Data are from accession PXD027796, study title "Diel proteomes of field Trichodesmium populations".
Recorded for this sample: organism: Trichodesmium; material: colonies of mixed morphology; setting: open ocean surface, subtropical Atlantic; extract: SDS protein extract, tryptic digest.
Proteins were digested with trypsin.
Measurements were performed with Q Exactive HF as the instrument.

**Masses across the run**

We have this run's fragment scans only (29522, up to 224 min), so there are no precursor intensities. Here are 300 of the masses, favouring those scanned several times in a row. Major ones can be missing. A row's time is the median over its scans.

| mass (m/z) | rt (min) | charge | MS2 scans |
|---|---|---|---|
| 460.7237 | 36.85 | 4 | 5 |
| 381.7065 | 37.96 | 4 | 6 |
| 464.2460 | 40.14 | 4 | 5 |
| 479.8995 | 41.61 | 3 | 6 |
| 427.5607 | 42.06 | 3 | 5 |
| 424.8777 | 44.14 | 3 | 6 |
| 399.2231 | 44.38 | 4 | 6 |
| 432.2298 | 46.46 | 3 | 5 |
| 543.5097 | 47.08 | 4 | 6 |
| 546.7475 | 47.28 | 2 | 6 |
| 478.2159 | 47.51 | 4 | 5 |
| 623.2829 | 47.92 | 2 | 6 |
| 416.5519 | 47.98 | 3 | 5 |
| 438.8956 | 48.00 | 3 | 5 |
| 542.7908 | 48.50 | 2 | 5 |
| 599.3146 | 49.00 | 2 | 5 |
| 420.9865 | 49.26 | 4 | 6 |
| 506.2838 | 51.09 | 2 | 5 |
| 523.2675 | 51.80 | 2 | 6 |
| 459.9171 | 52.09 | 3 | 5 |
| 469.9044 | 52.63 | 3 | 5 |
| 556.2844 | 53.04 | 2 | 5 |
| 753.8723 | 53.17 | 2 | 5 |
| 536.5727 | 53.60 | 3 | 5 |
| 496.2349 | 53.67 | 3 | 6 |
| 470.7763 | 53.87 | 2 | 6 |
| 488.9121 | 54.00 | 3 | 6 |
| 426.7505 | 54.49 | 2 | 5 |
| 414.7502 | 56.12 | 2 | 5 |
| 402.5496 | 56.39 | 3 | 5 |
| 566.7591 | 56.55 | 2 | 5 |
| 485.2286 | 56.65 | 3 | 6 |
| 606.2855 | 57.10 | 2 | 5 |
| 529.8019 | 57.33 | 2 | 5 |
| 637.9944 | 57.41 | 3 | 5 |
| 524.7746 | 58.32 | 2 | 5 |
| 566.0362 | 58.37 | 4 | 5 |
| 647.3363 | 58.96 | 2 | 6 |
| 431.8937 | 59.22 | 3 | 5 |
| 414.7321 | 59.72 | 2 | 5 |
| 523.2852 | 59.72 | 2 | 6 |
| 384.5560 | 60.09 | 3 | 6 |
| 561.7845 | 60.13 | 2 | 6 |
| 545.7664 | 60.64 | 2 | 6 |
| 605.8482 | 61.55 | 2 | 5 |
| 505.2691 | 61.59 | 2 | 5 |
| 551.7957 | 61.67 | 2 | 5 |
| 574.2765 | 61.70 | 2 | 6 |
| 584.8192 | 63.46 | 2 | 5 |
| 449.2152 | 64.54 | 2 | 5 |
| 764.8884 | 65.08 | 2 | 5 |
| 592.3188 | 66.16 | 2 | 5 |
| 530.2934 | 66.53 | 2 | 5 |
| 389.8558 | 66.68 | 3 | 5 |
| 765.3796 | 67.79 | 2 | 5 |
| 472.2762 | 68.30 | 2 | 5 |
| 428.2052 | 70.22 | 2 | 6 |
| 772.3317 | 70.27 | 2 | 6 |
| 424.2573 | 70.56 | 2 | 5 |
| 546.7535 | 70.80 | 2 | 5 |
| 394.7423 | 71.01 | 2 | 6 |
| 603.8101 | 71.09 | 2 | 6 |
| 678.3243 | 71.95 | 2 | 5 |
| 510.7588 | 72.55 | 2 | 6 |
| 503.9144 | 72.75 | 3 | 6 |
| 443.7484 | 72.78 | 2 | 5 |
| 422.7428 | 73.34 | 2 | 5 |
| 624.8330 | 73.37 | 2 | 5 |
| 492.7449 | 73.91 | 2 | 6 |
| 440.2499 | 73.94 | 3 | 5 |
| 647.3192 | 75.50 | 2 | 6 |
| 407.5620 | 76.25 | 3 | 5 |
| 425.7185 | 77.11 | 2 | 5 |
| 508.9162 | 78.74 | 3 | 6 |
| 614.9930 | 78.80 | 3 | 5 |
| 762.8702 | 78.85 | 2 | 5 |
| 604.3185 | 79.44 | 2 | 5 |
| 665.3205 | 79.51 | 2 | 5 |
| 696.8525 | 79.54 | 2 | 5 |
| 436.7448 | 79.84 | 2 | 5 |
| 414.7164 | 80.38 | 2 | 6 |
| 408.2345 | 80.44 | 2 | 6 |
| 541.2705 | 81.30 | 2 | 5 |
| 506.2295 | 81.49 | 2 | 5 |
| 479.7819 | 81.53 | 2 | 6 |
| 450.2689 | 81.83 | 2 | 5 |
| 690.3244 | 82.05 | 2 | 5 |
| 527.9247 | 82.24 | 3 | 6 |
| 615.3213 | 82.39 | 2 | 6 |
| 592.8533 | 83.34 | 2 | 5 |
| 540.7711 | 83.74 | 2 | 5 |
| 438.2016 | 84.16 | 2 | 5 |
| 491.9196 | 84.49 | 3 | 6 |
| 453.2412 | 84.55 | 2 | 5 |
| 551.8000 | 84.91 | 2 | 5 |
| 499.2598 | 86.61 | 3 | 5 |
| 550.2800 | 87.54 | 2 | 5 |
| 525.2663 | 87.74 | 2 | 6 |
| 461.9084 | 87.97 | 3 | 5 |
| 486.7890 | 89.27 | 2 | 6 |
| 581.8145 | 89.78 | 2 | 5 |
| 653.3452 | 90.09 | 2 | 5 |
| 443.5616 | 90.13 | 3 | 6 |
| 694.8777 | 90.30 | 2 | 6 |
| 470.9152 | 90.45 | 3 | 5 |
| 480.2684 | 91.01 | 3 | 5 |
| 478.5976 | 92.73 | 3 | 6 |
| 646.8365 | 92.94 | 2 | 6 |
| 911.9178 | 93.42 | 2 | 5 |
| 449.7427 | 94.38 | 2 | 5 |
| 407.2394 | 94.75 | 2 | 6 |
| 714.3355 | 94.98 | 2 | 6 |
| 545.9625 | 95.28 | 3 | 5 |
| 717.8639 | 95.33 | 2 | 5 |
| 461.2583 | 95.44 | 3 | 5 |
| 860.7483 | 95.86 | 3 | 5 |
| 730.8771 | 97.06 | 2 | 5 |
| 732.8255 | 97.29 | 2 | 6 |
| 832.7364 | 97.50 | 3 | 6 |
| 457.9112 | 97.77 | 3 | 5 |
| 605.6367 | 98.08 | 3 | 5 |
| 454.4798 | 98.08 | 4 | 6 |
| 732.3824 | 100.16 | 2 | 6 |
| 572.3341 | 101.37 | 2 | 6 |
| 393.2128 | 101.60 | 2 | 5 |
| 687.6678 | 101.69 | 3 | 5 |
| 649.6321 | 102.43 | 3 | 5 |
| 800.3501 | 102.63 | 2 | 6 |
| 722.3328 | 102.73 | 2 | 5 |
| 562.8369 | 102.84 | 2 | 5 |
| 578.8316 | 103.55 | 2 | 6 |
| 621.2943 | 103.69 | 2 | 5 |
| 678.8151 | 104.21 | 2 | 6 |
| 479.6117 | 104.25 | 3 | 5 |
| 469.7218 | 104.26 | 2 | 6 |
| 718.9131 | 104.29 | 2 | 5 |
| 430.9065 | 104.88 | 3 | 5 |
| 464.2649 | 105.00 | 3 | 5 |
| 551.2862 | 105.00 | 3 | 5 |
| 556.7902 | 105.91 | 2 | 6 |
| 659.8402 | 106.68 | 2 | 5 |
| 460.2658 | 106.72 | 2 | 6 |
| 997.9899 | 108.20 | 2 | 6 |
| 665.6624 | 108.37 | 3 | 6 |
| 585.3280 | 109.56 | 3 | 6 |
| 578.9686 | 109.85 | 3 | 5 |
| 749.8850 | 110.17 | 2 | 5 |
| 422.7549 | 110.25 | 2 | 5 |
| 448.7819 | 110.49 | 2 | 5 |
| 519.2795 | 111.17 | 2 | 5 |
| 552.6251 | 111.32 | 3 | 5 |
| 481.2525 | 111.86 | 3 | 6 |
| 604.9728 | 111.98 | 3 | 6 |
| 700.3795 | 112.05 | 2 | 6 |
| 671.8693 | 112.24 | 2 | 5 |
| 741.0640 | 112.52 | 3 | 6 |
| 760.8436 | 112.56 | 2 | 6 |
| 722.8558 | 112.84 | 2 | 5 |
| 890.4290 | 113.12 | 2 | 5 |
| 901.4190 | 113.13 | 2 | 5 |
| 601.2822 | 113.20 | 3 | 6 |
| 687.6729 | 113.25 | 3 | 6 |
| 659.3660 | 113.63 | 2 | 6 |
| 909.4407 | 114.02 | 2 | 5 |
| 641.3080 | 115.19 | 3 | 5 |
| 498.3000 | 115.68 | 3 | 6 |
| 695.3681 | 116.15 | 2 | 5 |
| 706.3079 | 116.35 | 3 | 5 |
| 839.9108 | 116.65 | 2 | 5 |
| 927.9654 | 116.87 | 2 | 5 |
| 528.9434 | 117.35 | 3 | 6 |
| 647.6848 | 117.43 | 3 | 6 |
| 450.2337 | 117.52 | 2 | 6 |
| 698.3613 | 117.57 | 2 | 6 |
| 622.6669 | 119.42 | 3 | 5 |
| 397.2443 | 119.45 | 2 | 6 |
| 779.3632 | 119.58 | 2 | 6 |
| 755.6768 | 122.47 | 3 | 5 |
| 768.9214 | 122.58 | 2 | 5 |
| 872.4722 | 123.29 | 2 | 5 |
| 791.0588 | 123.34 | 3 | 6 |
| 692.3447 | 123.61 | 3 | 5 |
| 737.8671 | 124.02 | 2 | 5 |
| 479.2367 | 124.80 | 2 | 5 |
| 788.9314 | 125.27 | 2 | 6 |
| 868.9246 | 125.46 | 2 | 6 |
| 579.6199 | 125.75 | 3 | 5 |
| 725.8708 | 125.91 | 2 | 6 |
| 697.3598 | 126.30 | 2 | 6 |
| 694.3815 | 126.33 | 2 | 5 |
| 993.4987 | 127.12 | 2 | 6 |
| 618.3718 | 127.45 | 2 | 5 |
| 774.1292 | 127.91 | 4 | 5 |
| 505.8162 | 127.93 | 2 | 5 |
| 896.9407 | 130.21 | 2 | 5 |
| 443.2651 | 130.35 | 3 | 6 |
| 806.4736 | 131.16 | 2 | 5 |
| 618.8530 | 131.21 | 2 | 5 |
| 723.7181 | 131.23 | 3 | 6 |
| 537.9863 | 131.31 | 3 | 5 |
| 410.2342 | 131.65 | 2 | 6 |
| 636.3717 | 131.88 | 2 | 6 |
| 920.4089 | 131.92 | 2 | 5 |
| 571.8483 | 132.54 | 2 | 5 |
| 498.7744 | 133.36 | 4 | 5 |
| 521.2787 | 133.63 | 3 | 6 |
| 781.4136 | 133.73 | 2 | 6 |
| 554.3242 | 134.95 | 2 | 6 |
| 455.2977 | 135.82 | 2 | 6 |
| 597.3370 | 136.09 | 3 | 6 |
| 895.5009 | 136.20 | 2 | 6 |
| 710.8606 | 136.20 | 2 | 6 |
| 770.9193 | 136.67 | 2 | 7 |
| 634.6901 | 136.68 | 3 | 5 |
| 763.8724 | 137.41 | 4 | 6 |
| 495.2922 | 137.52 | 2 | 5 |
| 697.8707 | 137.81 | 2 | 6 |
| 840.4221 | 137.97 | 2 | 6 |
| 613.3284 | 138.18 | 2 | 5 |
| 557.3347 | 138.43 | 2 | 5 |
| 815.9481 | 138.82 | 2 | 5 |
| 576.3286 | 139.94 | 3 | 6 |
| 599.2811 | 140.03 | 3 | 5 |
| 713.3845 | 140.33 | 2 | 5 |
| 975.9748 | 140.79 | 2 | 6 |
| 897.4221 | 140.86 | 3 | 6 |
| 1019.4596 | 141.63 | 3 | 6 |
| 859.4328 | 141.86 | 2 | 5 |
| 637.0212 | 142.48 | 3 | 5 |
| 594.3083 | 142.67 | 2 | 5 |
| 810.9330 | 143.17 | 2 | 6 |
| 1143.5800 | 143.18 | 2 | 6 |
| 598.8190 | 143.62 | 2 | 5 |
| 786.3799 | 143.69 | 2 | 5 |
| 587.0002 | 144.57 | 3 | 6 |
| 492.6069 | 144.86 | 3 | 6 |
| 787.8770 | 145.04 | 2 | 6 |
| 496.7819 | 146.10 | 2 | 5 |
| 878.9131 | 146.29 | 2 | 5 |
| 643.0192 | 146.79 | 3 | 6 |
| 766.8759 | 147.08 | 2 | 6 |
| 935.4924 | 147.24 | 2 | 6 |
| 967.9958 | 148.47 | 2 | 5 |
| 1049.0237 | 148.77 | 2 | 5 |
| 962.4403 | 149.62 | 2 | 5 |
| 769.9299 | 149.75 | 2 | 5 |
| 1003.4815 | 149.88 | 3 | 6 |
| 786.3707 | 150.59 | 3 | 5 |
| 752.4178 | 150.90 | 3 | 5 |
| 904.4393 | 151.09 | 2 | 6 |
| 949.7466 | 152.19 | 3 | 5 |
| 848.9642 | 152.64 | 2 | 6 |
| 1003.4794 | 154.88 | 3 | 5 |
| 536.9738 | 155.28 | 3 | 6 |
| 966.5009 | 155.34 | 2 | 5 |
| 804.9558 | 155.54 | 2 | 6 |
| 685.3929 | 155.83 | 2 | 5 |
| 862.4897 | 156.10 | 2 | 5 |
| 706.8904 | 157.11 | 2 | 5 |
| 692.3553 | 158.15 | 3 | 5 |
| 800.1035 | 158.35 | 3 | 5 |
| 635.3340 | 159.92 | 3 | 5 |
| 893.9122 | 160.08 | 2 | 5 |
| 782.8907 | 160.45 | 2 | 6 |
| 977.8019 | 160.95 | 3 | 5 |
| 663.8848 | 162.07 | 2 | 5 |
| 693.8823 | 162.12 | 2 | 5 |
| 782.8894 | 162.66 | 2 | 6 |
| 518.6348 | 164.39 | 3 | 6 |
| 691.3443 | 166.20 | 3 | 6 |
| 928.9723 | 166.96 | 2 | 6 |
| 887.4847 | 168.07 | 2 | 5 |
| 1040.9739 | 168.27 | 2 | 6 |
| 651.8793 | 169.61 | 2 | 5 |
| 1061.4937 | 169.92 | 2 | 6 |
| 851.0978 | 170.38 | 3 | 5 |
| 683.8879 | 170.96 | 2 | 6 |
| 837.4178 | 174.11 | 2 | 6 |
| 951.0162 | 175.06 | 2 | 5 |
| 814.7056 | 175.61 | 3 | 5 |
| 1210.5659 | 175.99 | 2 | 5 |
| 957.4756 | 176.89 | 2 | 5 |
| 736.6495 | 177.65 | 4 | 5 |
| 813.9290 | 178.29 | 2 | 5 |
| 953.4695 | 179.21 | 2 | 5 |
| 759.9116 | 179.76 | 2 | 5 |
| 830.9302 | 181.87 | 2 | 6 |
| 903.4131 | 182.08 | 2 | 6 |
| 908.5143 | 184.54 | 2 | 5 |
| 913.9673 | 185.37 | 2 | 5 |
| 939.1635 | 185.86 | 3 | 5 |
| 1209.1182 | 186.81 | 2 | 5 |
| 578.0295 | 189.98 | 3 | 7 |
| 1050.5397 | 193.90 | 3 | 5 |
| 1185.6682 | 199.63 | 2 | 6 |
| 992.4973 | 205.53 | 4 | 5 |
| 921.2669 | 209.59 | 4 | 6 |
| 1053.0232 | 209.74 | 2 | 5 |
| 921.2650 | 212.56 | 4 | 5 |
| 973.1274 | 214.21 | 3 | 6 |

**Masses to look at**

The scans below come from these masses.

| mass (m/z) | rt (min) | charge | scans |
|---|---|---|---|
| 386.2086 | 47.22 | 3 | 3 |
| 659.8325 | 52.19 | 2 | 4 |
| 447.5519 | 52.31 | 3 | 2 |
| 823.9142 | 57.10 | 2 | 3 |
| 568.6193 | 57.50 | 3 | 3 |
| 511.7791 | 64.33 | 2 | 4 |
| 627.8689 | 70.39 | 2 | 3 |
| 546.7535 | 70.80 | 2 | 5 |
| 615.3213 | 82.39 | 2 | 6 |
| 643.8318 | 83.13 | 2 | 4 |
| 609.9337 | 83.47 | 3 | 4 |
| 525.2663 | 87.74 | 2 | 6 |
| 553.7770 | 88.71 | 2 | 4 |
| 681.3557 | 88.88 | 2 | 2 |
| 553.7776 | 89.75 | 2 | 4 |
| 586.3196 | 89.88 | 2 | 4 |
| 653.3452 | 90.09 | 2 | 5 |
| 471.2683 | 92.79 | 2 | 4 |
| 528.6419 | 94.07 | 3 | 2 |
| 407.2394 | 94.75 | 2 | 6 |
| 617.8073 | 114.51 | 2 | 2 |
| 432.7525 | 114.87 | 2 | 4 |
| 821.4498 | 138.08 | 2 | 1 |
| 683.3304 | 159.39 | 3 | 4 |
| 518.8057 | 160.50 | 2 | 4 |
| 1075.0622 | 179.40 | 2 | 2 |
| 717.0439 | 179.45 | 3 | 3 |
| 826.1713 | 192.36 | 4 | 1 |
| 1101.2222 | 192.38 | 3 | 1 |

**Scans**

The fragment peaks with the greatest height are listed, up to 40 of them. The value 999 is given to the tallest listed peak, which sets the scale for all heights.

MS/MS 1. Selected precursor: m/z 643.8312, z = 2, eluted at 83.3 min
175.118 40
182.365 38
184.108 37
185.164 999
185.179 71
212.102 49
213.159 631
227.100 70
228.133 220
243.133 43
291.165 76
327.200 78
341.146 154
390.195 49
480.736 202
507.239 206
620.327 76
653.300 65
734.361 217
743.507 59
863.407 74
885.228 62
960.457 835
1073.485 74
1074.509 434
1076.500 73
Interpreted peaks:
- 507.24: y4
- 620.33: y5 +L
- 734.36: y6 +N
- 863.41: y7 +E
- 960.46: y8 +P
- 480.74: y8++
- 1074.51: y9 +N
- 213.16: b2 +VI
- 327.20: b3 +N
- 185.16: a2
- 184.11: int NP-CO
- 212.10: int NP
- 227.10: int PE
- 228.13: int IN
- 341.15: int NPE
Interpretation: VINPENLSE[+57.0215]SK - 40%; VINPENLSESK[+57.0215] - 25%

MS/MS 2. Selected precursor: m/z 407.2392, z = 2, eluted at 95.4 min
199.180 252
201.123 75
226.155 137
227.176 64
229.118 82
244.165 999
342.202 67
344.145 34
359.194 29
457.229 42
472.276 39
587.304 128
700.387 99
Interpreted peaks:
- 244.17: y2 +PK
- 359.19: y3 +D
- 472.28: y4 +L
- 587.30: y5 +D
- 700.39: y6 +L
- 227.18: b2 +IL
- 342.20: b3 +D
- 226.16: y2-H2O
- 199.18: a2
- 201.12: int LD-CO
- 229.12: int LD
- 344.15: int DLD
- 457.23: int LDLD
Interpretation: ILDLDPK - 99%

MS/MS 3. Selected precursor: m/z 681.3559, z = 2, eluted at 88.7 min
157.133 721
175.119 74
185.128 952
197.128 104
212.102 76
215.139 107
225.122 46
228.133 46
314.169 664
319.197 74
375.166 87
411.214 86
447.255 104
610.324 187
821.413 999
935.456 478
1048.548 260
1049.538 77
Interpreted peaks:
- 319.20: y3 +TAK
- 447.26: y4 +Q
- 610.32: y5 +Y
- 821.41: y7 +PN
- 411.21: y7++
- 935.46: y8 +N
- 1048.55: y9 +I
- 185.13: b2 +AL
- 314.17: b3 +E
- 157.13: a2
- 212.10: int NP
- 228.13: int IN
- 375.17: int PNY
Interpretation: ALEINPNYQTAK - 99%

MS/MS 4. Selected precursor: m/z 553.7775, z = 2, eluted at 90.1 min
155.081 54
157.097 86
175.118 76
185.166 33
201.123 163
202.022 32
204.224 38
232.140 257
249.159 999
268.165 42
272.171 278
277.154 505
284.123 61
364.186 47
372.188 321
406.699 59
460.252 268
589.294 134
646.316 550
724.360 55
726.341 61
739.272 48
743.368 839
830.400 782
Interpreted peaks:
- 175.12: y1 +R
- 460.25: y3 +LD[+57.0215]
- 589.29: y4 +E
- 646.32: y5 +G
- 743.37: y6 +P
- 372.19: y6++
- 830.40: y7 +S
- 277.15: b2 +YL
- 364.19: b3 +S
- 726.34: y6-NH3
- 406.70: y7-H2O++
- 249.16: a2
- 155.08: int PG
- 201.12: int LS
- 284.12: int PGE
Interpretation: YLSPGELD[+57.0215]R - 65%

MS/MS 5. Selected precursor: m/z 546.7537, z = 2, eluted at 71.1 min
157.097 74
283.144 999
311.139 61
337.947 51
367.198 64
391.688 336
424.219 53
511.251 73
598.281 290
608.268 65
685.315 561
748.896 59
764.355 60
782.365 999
Interpreted peaks:
- 367.20: y3 +GYK
- 424.22: y4 +G
- 511.25: y5 +S
- 598.28: y6 +S
- 685.32: y7 +S
- 782.37: y8 +P
- 391.69: y8++
- 311.14: b2 +YF
- 764.36: y8-H2O
- 283.14: a2
Interpretation: YFPSSSGGYK - 99%

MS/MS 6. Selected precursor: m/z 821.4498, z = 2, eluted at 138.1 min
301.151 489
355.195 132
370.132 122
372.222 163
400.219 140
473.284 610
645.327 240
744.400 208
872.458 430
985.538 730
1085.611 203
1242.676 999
Interpreted peaks: nothing assigned
Interpretation: not identified

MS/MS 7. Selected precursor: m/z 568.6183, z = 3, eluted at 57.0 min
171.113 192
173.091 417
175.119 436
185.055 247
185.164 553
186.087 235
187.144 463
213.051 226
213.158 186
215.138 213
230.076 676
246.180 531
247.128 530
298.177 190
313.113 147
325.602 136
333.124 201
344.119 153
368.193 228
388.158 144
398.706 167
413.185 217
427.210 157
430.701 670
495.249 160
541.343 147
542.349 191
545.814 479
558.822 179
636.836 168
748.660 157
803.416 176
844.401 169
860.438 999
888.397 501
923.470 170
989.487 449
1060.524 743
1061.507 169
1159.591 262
Interpreted peaks:
- 246.18: y2 +VK
- 803.42: y6
- 860.44: y7 +G
- 989.49: y8 +E
- 495.25: y8++
- 1060.52: y9 +A
- 1159.59: y10 +V
- 636.84: y11++ +I
- 230.08: b2 +DN
- 844.40: b8
- 213.05: b2-NH3
- 313.11: b3-H2O
Interpretation: DNTTIVAEGNE[+57.0215]KEVK - 25%; DNTTIVAEGNEKE[+57.0215]VK - 25%; DNTTIVAEGNEK[+57.0215]EVK - 20%

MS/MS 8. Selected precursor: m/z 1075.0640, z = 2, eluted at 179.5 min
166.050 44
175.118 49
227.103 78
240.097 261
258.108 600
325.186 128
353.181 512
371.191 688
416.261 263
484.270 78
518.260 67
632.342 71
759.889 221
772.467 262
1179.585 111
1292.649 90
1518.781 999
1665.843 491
Interpreted peaks:
- 175.12: y1 +R
- 416.26: y3 +QI
- 772.47: y6 +KID
- 1179.59: y9 +EYD
- 1518.78: y12 +PEI
- 759.89: y12++
- 1665.84: y13 +F
- 258.11: b2 +EQ
- 371.19: b3 +L
- 484.27: b4 +I
- 240.10: b2-H2O
- 353.18: b3-H2O
- 227.10: int PE
Interpretation: EQLIFPEIEYDKIDQIR - 99%

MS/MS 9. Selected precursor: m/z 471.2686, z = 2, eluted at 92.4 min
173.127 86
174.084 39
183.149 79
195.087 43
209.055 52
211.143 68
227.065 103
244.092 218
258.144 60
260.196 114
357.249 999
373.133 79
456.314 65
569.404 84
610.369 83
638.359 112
Interpreted peaks:
- 260.20: y2 +LK
- 357.25: y3 +P
- 456.31: y4 +V
- 569.40: y5 +L
- 244.09: b2 +QD
- 373.13: b3 +E
- 227.07: b2-NH3
- 183.15: int PL-CO
- 211.14: int PL
Interpretation: QDELVPLK - 99%

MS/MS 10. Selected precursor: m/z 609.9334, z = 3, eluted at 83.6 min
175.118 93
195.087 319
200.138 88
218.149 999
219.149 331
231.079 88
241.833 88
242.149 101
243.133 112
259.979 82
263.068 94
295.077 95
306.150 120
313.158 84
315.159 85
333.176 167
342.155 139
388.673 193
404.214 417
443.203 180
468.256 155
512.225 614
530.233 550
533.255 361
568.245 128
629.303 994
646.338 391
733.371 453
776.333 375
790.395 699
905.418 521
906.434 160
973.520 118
Interpreted peaks:
- 218.15: y2 +AK
- 333.18: y3 +D
- 404.21: y4 +A
- 533.26: y5 +E
- 646.34: y6 +L
- 733.37: y7 +S
- 790.40: y8 +G
- 905.42: y9 +D
- 195.09: b2 +HG
- 342.16: b3 +F
- 443.20: b4 +T
- 530.23: b5 +S
- 629.30: b6 +V
- 315.16: b6++
- 776.33: b7 +M[+15.9949]
- 388.67: b7++
- 200.14: y2-H2O
- 512.23: b5-H2O
- 306.15: b6-H2O++
- 243.13: int LE
- 263.07: int M[+15.9949]D
- 295.08: int M[+15.9949]M[+15.9949]
Interpretation: HGFTSVM[+15.9949]M[+15.9949]DGSLEADAK - 99%

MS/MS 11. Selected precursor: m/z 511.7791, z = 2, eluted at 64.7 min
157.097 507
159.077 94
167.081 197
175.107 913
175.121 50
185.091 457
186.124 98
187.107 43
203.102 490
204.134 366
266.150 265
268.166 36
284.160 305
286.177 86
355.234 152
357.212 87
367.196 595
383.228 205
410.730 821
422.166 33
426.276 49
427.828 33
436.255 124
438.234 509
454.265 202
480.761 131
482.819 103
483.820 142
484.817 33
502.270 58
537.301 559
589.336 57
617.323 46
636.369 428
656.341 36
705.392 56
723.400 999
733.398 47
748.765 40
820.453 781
Interpreted peaks:
- 204.13: y2 +GK
- 367.20: y3 +Y
- 438.23: y4 +A
- 537.30: y5 +V
- 636.37: y6 +V
- 723.40: y7 +S
- 820.45: y8 +P
- 410.73: y8++
- 203.10: b2 +TT
- 186.12: y2-H2O
- 187.11: y2-NH3
- 705.39: y7-H2O
- 185.09: b2-H2O
- 175.11: a2
- 266.15: int PSV-H2O
- 268.17: int SVV-H2O
- 284.16: int PSV
- 286.18: int SVV
- 357.21: int SVVA
- 383.23: int PSVV
- 454.27: int PSVVA
- 617.32: int PSVVAY
Interpretation: TTPSVVAYGK - 98%

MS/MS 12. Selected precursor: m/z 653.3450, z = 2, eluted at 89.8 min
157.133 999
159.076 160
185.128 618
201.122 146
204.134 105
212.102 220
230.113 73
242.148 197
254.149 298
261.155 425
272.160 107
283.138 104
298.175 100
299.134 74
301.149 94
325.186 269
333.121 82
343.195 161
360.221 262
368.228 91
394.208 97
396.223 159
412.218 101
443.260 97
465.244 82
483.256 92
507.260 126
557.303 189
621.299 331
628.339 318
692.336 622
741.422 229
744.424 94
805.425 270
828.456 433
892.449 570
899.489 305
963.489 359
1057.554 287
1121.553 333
Interpreted peaks:
- 204.13: y2 +GK
- 261.16: y3 +G
- 360.22: y4 +V
- 507.26: y5 +M[+15.9949]
- 621.30: y6 +N
- 692.34: y7 +A
- 805.43: y8 +L
- 892.45: y9 +S
- 963.49: y10 +A
- 1121.55: y12 +GT
- 185.13: b2 +AL
- 242.15: b3 +G
- 343.20: b4 +T
- 443.26: y5-CH4SO
- 557.30: y6-CH4SO
- 628.34: y7-CH4SO
- 741.42: y8-CH4SO
- 828.46: y9-CH4SO
- 899.49: y10-CH4SO
- 1057.55: y12-CH4SO
- 325.19: b4-H2O
- 396.22: b5-H2O
- 483.26: b6-H2O
- 157.13: a2
- 159.08: int GT
- 201.12: int SL
- 212.10: int GTA-H2O
- 230.11: int GTA
- 254.15: int LGT-H2O
- 272.16: int LGT
- 333.12: int ANM[+15.9949]
Interpretation: ALGTASLANM[+15.9949]VGGK - 99%

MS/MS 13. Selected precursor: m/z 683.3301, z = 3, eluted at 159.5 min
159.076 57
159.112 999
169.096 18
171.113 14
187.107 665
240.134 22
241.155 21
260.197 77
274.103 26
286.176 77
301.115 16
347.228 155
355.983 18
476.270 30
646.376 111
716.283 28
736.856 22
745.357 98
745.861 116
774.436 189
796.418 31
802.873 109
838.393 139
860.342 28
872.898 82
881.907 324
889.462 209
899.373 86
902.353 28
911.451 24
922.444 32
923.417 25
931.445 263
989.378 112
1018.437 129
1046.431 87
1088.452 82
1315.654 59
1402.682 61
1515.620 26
Interpreted peaks: nothing assigned
Interpretation: no reliable match

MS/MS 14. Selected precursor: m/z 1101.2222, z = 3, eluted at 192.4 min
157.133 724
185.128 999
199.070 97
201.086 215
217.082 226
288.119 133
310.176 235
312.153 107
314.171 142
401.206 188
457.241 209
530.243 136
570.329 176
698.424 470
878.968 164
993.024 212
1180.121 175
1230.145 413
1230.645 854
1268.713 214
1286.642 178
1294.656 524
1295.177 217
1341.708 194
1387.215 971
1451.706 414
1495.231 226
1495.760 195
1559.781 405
Interpreted peaks:
- 310.18: y2 +YK
- 457.24: y3 +F
- 570.33: y4 +L
- 698.42: y5 +K
- 1268.71: y10
- 1230.15: y20++
- 185.13: b2 +IA
- 314.17: b3 +E
- 401.21: b4 +S
- 530.24: b5 +E
- 157.13: a2
- 199.07: int ES-H2O
- 201.09: int AE
- 217.08: int ES
- 288.12: int AES
- 1230.65: y20++ isotope
Interpretation: IAESEGQQTFNILDRTDDTLQLDKLFYK - 90%

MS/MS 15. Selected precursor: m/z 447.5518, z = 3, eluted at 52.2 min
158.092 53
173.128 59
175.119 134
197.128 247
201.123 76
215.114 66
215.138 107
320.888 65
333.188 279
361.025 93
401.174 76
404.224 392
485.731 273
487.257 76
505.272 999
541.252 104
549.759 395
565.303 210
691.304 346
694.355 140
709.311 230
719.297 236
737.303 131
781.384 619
Interpreted peaks:
- 175.12: y1 +R
- 333.19: y3 +TG
- 404.22: y4 +A
- 505.27: y5 +T
- 485.73: y10++
- 549.76: y11++ +Q
- 737.30: b7
- 158.09: y1-NH3
- 215.11: y2-NH3
- 487.26: y5-H2O
- 541.25: y11-NH3++
- 719.30: b7-H2O
- 215.14: a2
- 709.31: a7
- 173.13: int VT-CO
- 201.12: int VT
Interpretation: EIQEGSAVTATGR and a sodium ion in place of a proton (+21.982 Da), position not fixed by the fragments - 90%

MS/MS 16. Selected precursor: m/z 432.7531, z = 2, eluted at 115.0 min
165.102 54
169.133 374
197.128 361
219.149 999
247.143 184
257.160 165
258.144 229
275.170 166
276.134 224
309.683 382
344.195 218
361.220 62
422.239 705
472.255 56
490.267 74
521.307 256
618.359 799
Interpreted peaks:
- 275.17: y2 +QK
- 422.24: y3 +F
- 521.31: y4 +V
- 618.36: y5 +P
- 309.68: y5++
- 247.14: b2 +VF
- 344.20: b3 +P
- 257.16: y2-H2O
- 258.14: y2-NH3
- 219.15: a2
- 169.13: int PV-CO
- 197.13: int PV
- 276.13: int FQ
- 472.26: int PVFQ
Interpretation: VFPVFQK - 98%

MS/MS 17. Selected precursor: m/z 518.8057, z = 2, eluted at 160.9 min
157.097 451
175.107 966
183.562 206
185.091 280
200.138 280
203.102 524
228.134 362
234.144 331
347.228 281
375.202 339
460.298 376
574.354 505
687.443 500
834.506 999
Interpreted peaks:
- 234.14: y2 +SK
- 347.23: y3 +L
- 574.35: y5 +NI
- 687.44: y6 +L
- 834.51: y7 +F
- 203.10: b2 +TT
- 185.09: b2-H2O
- 175.11: a2
- 200.14: int LN-CO
- 228.13: int LN
- 375.20: int FLN
Interpretation: TTFLNILSK - 99%

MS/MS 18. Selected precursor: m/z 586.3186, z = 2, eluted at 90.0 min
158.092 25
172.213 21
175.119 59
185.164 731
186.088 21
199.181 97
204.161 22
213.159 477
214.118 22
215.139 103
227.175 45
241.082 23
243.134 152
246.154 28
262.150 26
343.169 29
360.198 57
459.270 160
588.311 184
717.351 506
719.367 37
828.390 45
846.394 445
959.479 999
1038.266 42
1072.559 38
Interpreted peaks:
- 175.12: y1 +R
- 246.15: y2 +A
- 360.20: y3 +N
- 459.27: y4 +V
- 588.31: y5 +E
- 717.35: y6 +E
- 846.39: y7 +E
- 959.48: y8 +L
- 1072.56: y9 +I
- 213.16: b2 +VI
- 158.09: y1-NH3
- 343.17: y3-NH3
- 828.39: y7-H2O
- 185.16: a2
- 186.09: int NA
- 199.18: int IL-CO
- 214.12: int VN
- 215.14: int LE-CO
- 227.18: int IL
- 243.13: int LE
Interpretation: VILEEEVNAR - 99%

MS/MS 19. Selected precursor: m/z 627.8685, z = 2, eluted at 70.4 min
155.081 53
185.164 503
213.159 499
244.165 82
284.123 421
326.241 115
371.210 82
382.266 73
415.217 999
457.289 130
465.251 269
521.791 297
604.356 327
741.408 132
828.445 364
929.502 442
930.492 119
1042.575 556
Interpreted peaks:
- 244.17: y2 +PK
- 457.29: y4 +GR
- 604.36: y5 +F
- 741.41: y6 +H
- 371.21: y6++
- 828.45: y7 +S
- 929.50: y8 +T
- 465.25: y8++
- 1042.58: y9 +L
- 521.79: y9++
- 213.16: b2 +VI
- 326.24: b3 +L
- 185.16: a2
Interpretation: VILTSHFGRPK - 99%

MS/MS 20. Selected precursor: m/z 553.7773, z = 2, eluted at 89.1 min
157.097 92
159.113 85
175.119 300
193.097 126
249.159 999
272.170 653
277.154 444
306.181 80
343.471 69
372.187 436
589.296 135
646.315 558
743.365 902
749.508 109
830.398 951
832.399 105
Interpreted peaks:
- 175.12: y1 +R
- 589.30: y4 +E[+57.0215]LD
- 646.32: y5 +G
- 743.37: y6 +P
- 372.19: y6++
- 830.40: y7 +S
- 277.15: b2 +YL
- 249.16: a2
Interpretation: YLSPGE[+57.0215]LDR - 40%; YLSPGELD[+57.0215]R - 30%

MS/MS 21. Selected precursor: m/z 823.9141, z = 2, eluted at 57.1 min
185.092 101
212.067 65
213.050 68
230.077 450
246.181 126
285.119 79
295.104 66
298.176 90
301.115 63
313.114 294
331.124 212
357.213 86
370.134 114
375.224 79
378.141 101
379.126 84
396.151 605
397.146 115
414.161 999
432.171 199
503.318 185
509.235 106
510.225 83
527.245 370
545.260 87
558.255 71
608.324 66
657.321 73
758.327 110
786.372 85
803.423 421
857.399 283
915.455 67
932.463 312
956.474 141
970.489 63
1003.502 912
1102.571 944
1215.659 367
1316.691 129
Interpreted peaks:
- 246.18: y2 +VK
- 375.22: y3 +E
- 503.32: y4 +K
- 803.42: y7 +GNE
- 932.46: y8 +E
- 1003.50: y9 +A
- 1102.57: y10 +V
- 1215.66: y11 +I
- 608.32: y11++
- 1316.69: y12 +T
- 230.08: b2 +DN
- 331.12: b3 +T
- 432.17: b4 +T
- 545.26: b5 +I
- 357.21: y3-H2O
- 212.07: b2-H2O
- 213.05: b2-NH3
- 313.11: b3-H2O
- 414.16: b4-H2O
- 527.25: b5-H2O
- 301.12: int EGN
Interpretation: DNTTIVAEGNEKEVK - 99%

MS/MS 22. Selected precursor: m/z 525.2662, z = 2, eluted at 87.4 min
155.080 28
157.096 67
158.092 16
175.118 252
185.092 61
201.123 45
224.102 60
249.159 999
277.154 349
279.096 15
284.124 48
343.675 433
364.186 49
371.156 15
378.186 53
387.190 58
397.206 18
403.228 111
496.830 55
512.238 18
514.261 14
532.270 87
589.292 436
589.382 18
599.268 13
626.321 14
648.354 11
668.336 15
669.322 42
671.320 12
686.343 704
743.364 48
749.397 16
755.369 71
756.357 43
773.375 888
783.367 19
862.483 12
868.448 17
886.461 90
Interpreted peaks:
- 175.12: y1 +R
- 403.23: y3 +LD
- 532.27: y4 +E
- 589.29: y5 +G
- 686.34: y6 +P
- 343.68: y6++
- 773.38: y7 +S
- 387.19: y7++
- 886.46: y8 +L
- 277.15: b2 +YL
- 364.19: b3 +S
- 158.09: y1-NH3
- 514.26: y4-H2O
- 668.34: y6-H2O
- 669.32: y6-NH3
- 755.37: y7-H2O
- 378.19: y7-H2O++
- 868.45: y8-H2O
- 249.16: a2
- 155.08: int PG
- 157.10: int SP-CO
- 185.09: int SP
- 201.12: int LS
- 284.12: int PGE
- 371.16: int SPGE
- 397.21: int PGEL
Interpretation: YLSPGELDR - 99%

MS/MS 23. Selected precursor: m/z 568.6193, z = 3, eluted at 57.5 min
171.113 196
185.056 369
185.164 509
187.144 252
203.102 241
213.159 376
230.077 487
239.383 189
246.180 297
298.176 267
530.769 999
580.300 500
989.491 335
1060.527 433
Interpreted peaks:
- 246.18: y2 +VK
- 989.49: y8
- 1060.53: y9 +A
- 530.77: y9++
- 580.30: y10++ +V
- 230.08: b2 +DN
- 171.11: int VA
- 185.16: int IV-CO
- 203.10: int TT
- 213.16: int IV
Interpretation: DNTTIVAEGNE[+57.0215]KEVK - 10%; DNTTIVAEGNEKE[+57.0215]VK - 10%; DNTTIVAE[+57.0215]GNEKEVK - 10%; DNTTIVAEGNEK[+57.0215]EVK - 5%

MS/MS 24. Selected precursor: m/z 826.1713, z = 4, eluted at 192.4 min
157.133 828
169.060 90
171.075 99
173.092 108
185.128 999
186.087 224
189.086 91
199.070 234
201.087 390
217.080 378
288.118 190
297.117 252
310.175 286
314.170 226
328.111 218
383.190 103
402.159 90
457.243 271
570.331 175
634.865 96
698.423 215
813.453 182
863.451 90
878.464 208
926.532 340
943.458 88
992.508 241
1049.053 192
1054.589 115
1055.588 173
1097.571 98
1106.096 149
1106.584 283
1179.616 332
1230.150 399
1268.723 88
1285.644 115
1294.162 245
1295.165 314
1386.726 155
Same neutral mass as scan 14, at another charge and at about the same time. The peaks in common include scan 14's b2, b3, y2, y3, y4, y5, y10 and y20++.
Interpreted peaks:
- 310.18: y2 +YK
- 457.24: y3 +F
- 570.33: y4 +L
- 698.42: y5 +K
- 813.45: y6 +D
- 926.53: y7 +L
- 1054.59: y8 +Q
- 1268.72: y10 +TL
- 634.87: y10++
- 878.46: y14++
- 1049.05: y17++ +ILD
- 1106.10: y18++ +N
- 1179.62: y19++ +F
- 1230.15: y20++ +T
- 1294.16: y21++ +Q
- 1386.73: y23++ +GQ
- 185.13: b2 +IA
- 314.17: b3 +E
- 1097.57: y18-NH3++
- 1285.64: y21-NH3++
- 383.19: b4-H2O
- 157.13: a2
- 173.09: int AE-CO
- 186.09: int GQ
- 189.09: int ES-CO
- 199.07: int ES-H2O
- 201.09: int AE
- 217.08: int ES
- 288.12: int AES
- 402.16: int SEGQ
Interpretation: IAESEGQQTFNILDRTDDTLQLDKLFYK - 99%

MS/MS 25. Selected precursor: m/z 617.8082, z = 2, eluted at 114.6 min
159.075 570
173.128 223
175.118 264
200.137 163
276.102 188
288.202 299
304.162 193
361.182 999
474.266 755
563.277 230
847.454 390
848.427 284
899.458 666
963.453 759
Interpreted peaks:
- 175.12: y1 +R
- 304.16: y2 +E
- 361.18: y3 +G
- 474.27: y4 +L
- 848.43: y7 +M[+15.9949]NL
- 963.45: y8 +D
- 159.08: b2 +AS
- 899.46: y8-CH4SO
Interpretation: ASLDM[+15.9949]NLLGER - 99%

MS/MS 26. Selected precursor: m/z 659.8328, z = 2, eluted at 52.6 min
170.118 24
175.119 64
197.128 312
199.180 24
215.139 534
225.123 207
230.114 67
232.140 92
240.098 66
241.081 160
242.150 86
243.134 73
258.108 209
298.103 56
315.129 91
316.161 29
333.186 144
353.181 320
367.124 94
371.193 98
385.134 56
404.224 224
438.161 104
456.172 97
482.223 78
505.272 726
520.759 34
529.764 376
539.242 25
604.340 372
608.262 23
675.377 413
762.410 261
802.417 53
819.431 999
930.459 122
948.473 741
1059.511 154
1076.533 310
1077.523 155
Compared with scan 15, the neutral mass is about 21.98 Da lighter. Shared peaks include scan 15's y1, y3, y4 and y5.
Interpreted peaks:
- 175.12: y1 +R
- 232.14: y2 +G
- 333.19: y3 +T
- 404.22: y4 +A
- 505.27: y5 +T
- 604.34: y6 +V
- 675.38: y7 +A
- 762.41: y8 +S
- 819.43: y9 +G
- 948.47: y10 +E
- 1076.53: y11 +Q
- 243.13: b2 +EI
- 371.19: b3 +Q
- 316.16: y3-NH3
- 930.46: y10-H2O
- 1059.51: y11-NH3
- 529.76: y11-H2O++
- 225.12: b2-H2O
- 353.18: b3-H2O
- 482.22: b4-H2O
- 539.24: b5-H2O
- 215.14: a2
- 230.11: int ATG
- 240.10: int QE-H2O
- 242.15: int IQ
- 258.11: int QE
- 315.13: int QEG
Interpretation: EIQEGSAVTATGR - 99%

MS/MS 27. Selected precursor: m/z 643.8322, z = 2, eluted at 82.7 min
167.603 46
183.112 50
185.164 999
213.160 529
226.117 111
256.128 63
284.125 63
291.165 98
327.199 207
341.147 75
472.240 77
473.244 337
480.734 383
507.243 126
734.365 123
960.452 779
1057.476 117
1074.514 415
Interpreted peaks:
- 507.24: y4
- 734.37: y6 +NL
- 960.45: y8 +PE
- 480.73: y8++
- 1074.51: y9 +N
- 213.16: b2 +VI
- 327.20: b3 +N
- 1057.48: y9-NH3
- 185.16: a2
- 341.15: int NPE
Interpretation: VINPENLSE[+57.0215]SK - 20%; VINPENLSESK[+57.0215] - 10%

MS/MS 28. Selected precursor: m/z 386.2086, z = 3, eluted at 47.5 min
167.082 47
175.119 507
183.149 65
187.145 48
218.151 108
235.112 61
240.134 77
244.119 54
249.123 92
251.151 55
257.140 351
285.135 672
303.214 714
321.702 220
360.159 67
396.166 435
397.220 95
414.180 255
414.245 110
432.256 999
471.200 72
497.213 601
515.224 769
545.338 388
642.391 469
Interpreted peaks:
- 175.12: y1 +R
- 303.21: y2 +K
- 432.26: y3 +E
- 545.34: y4 +I
- 642.39: y5 +P
- 321.70: y5++
- 285.14: b2 +HF
- 414.18: b3 +E
- 515.22: b4 +T
- 414.25: y3-H2O
- 396.17: b3-H2O
- 497.21: b4-H2O
- 257.14: a2
Interpretation: HFETPIEKR - 85%; HFETPLEKR - 10%

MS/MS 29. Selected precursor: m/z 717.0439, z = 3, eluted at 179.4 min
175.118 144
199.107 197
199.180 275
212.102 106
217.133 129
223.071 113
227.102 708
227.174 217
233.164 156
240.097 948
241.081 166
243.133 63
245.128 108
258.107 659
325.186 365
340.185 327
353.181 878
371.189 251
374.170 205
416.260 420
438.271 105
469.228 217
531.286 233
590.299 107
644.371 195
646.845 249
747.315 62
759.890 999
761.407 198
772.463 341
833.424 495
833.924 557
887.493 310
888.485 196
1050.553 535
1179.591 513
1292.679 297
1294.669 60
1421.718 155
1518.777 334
The same neutral mass as scan 8, at another charge and at about the same time. Shared peaks include that scan's b2, b3, y1, y3, y6, y9, y12 and y12++.
Interpreted peaks:
- 175.12: y1 +R
- 416.26: y3 +QI
- 531.29: y4 +D
- 644.37: y5 +I
- 772.46: y6 +K
- 887.49: y7 +D
- 1050.55: y8 +Y
- 1179.59: y9 +E
- 590.30: y9++
- 1292.68: y10 +I
- 646.85: y10++
- 1421.72: y11 +E
- 1518.78: y12 +P
- 759.89: y12++
- 833.42: y13++ +F
- 258.11: b2 +EQ
- 371.19: b3 +L
- 240.10: b2-H2O
- 241.08: b2-NH3
- 353.18: b3-H2O
- 199.11: int PE-CO
- 199.18: int LI-CO
- 217.13: int FP-CO
- 227.10: int PE
- 227.17: int LI
- 243.13: int EI
- 245.13: int FP
- 340.19: int PEI
- 374.17: int FPE
- 469.23: int PEIE
- 747.32: int PEIEYD
- 833.92: y13++ isotope
Interpretation: EQLIFPEIEYDKIDQIR - 99%

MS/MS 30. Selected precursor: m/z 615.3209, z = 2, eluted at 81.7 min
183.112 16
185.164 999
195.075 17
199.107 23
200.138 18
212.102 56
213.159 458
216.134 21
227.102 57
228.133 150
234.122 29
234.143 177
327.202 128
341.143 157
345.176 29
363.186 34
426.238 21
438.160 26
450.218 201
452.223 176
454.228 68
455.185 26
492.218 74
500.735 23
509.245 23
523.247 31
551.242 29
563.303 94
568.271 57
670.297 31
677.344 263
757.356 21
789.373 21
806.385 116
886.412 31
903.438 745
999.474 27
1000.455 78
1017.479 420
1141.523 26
Interpreted peaks:
- 234.14: y2 +SK
- 363.19: y3 +E
- 450.22: y4 +S
- 563.30: y5 +L
- 677.34: y6 +N
- 806.39: y7 +E
- 903.44: y8 +P
- 452.22: y8++
- 1017.48: y9 +N
- 509.25: y9++
- 213.16: b2 +VI
- 327.20: b3 +N
- 216.13: y2-H2O
- 345.18: y3-H2O
- 886.41: y8-NH3
- 999.47: y9-H2O
- 1000.46: y9-NH3
- 500.74: y9-NH3++
- 185.16: a2
- 199.11: int PE-CO
- 200.14: int IN-CO
- 212.10: int NP
- 227.10: int PE
- 228.13: int IN
- 341.14: int NPE
- 454.23: int INPE
- 455.19: int NPEN
- 670.30: int PENLSE
Interpretation: VINPENLSESK - 99%

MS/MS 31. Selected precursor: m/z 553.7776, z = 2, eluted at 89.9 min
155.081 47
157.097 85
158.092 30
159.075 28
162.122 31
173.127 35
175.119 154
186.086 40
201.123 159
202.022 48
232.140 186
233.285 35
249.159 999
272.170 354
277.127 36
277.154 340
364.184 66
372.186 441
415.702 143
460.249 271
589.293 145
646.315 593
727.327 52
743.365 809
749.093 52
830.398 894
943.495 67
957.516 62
Relative to scan 22, the neutral mass is about 57.02 Da heavier. Recurring here: that scan's b2, b3 and y1. Shifted by that mass, divided by the ion's charge: scan 22's y3 to 460.25, y4 to 589.29, y5 to 646.32, y6 to 743.37, y6++ to 372.19.
Interpreted peaks:
- 175.12: y1 +R
- 460.25: y3 +LD[+57.0215]
- 589.29: y4 +E
- 646.32: y5 +G
- 743.37: y6 +P
- 372.19: y6++
- 830.40: y7 +S
- 415.70: y7++
- 277.15: b2 +YL
- 364.18: b3 +S
- 158.09: y1-NH3
- 249.16: a2
- 155.08: int PG
- 173.13: int LS-CO
- 201.12: int LS
Interpretation: YLSPGELD[+57.0215]R - 70%

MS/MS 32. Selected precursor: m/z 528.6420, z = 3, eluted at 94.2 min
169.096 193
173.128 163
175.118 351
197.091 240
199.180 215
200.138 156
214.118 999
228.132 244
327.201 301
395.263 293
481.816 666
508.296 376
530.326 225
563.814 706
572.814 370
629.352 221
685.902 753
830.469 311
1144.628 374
Interpreted peaks:
- 175.12: y1 +R
- 530.33: y4 +LIE
- 830.47: y7 +GDK
- 508.30: y9++ +GK
- 1144.63: y10 +E
- 572.81: y10++
- 685.90: y12++ +LI
- 214.12: b2 +VN
- 327.20: b3 +L
- 563.81: y10-H2O++
- 197.09: b2-NH3
- 200.14: int NL-CO
- 228.13: int NL
Interpretation: VNLIEGKGDKLIER - 99%

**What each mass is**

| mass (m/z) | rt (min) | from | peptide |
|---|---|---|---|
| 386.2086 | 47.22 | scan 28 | HFETPIEKR |
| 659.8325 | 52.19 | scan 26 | EIQEGSAVTATGR |
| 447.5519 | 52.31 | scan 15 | EIQEGSAVTATGR + a sodium ion in place of a proton (+21.982 Da) (site open) |
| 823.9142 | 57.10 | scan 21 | DNTTIVAEGNEKEVK |
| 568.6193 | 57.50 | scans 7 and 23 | DNTTIVAEGNE[+57.0215]KEVK (only a guess) |
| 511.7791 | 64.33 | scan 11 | TTPSVVAYGK |
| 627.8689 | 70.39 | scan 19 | VILTSHFGRPK |
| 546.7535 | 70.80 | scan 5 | YFPSSSGGYK |
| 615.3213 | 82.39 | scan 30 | VINPENLSESK |
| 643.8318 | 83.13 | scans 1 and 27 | VINPENLSE[+57.0215]SK (only a guess) |
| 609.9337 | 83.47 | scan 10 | HGFTSVM[+15.9949]M[+15.9949]DGSLEADAK |
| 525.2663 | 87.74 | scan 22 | YLSPGELDR |
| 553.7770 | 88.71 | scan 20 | YLSPGE[+57.0215]LDR (only a guess) |
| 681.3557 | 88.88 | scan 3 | ALEINPNYQTAK |
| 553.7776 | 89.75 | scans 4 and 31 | YLSPGELD[+57.0215]R (uncertain) |
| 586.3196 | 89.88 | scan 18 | VILEEEVNAR |
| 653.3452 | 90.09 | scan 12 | ALGTASLANM[+15.9949]VGGK |
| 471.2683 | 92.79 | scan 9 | QDELVPLK |
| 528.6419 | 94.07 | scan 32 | VNLIEGKGDKLIER |
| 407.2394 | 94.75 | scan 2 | ILDLDPK |
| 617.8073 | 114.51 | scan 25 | ASLDM[+15.9949]NLLGER |
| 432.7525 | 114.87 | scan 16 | VFPVFQK |
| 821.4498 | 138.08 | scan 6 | unknown |
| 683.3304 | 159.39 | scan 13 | unknown |
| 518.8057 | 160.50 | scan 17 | TTFLNILSK |
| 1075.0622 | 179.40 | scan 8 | EQLIFPEIEYDKIDQIR |
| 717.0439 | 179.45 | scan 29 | EQLIFPEIEYDKIDQIR |
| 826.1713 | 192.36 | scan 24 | IAESEGQQTFNILDRTDDTLQLDKLFYK |
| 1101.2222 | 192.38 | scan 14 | IAESEGQQTFNILDRTDDTLQLDKLFYK |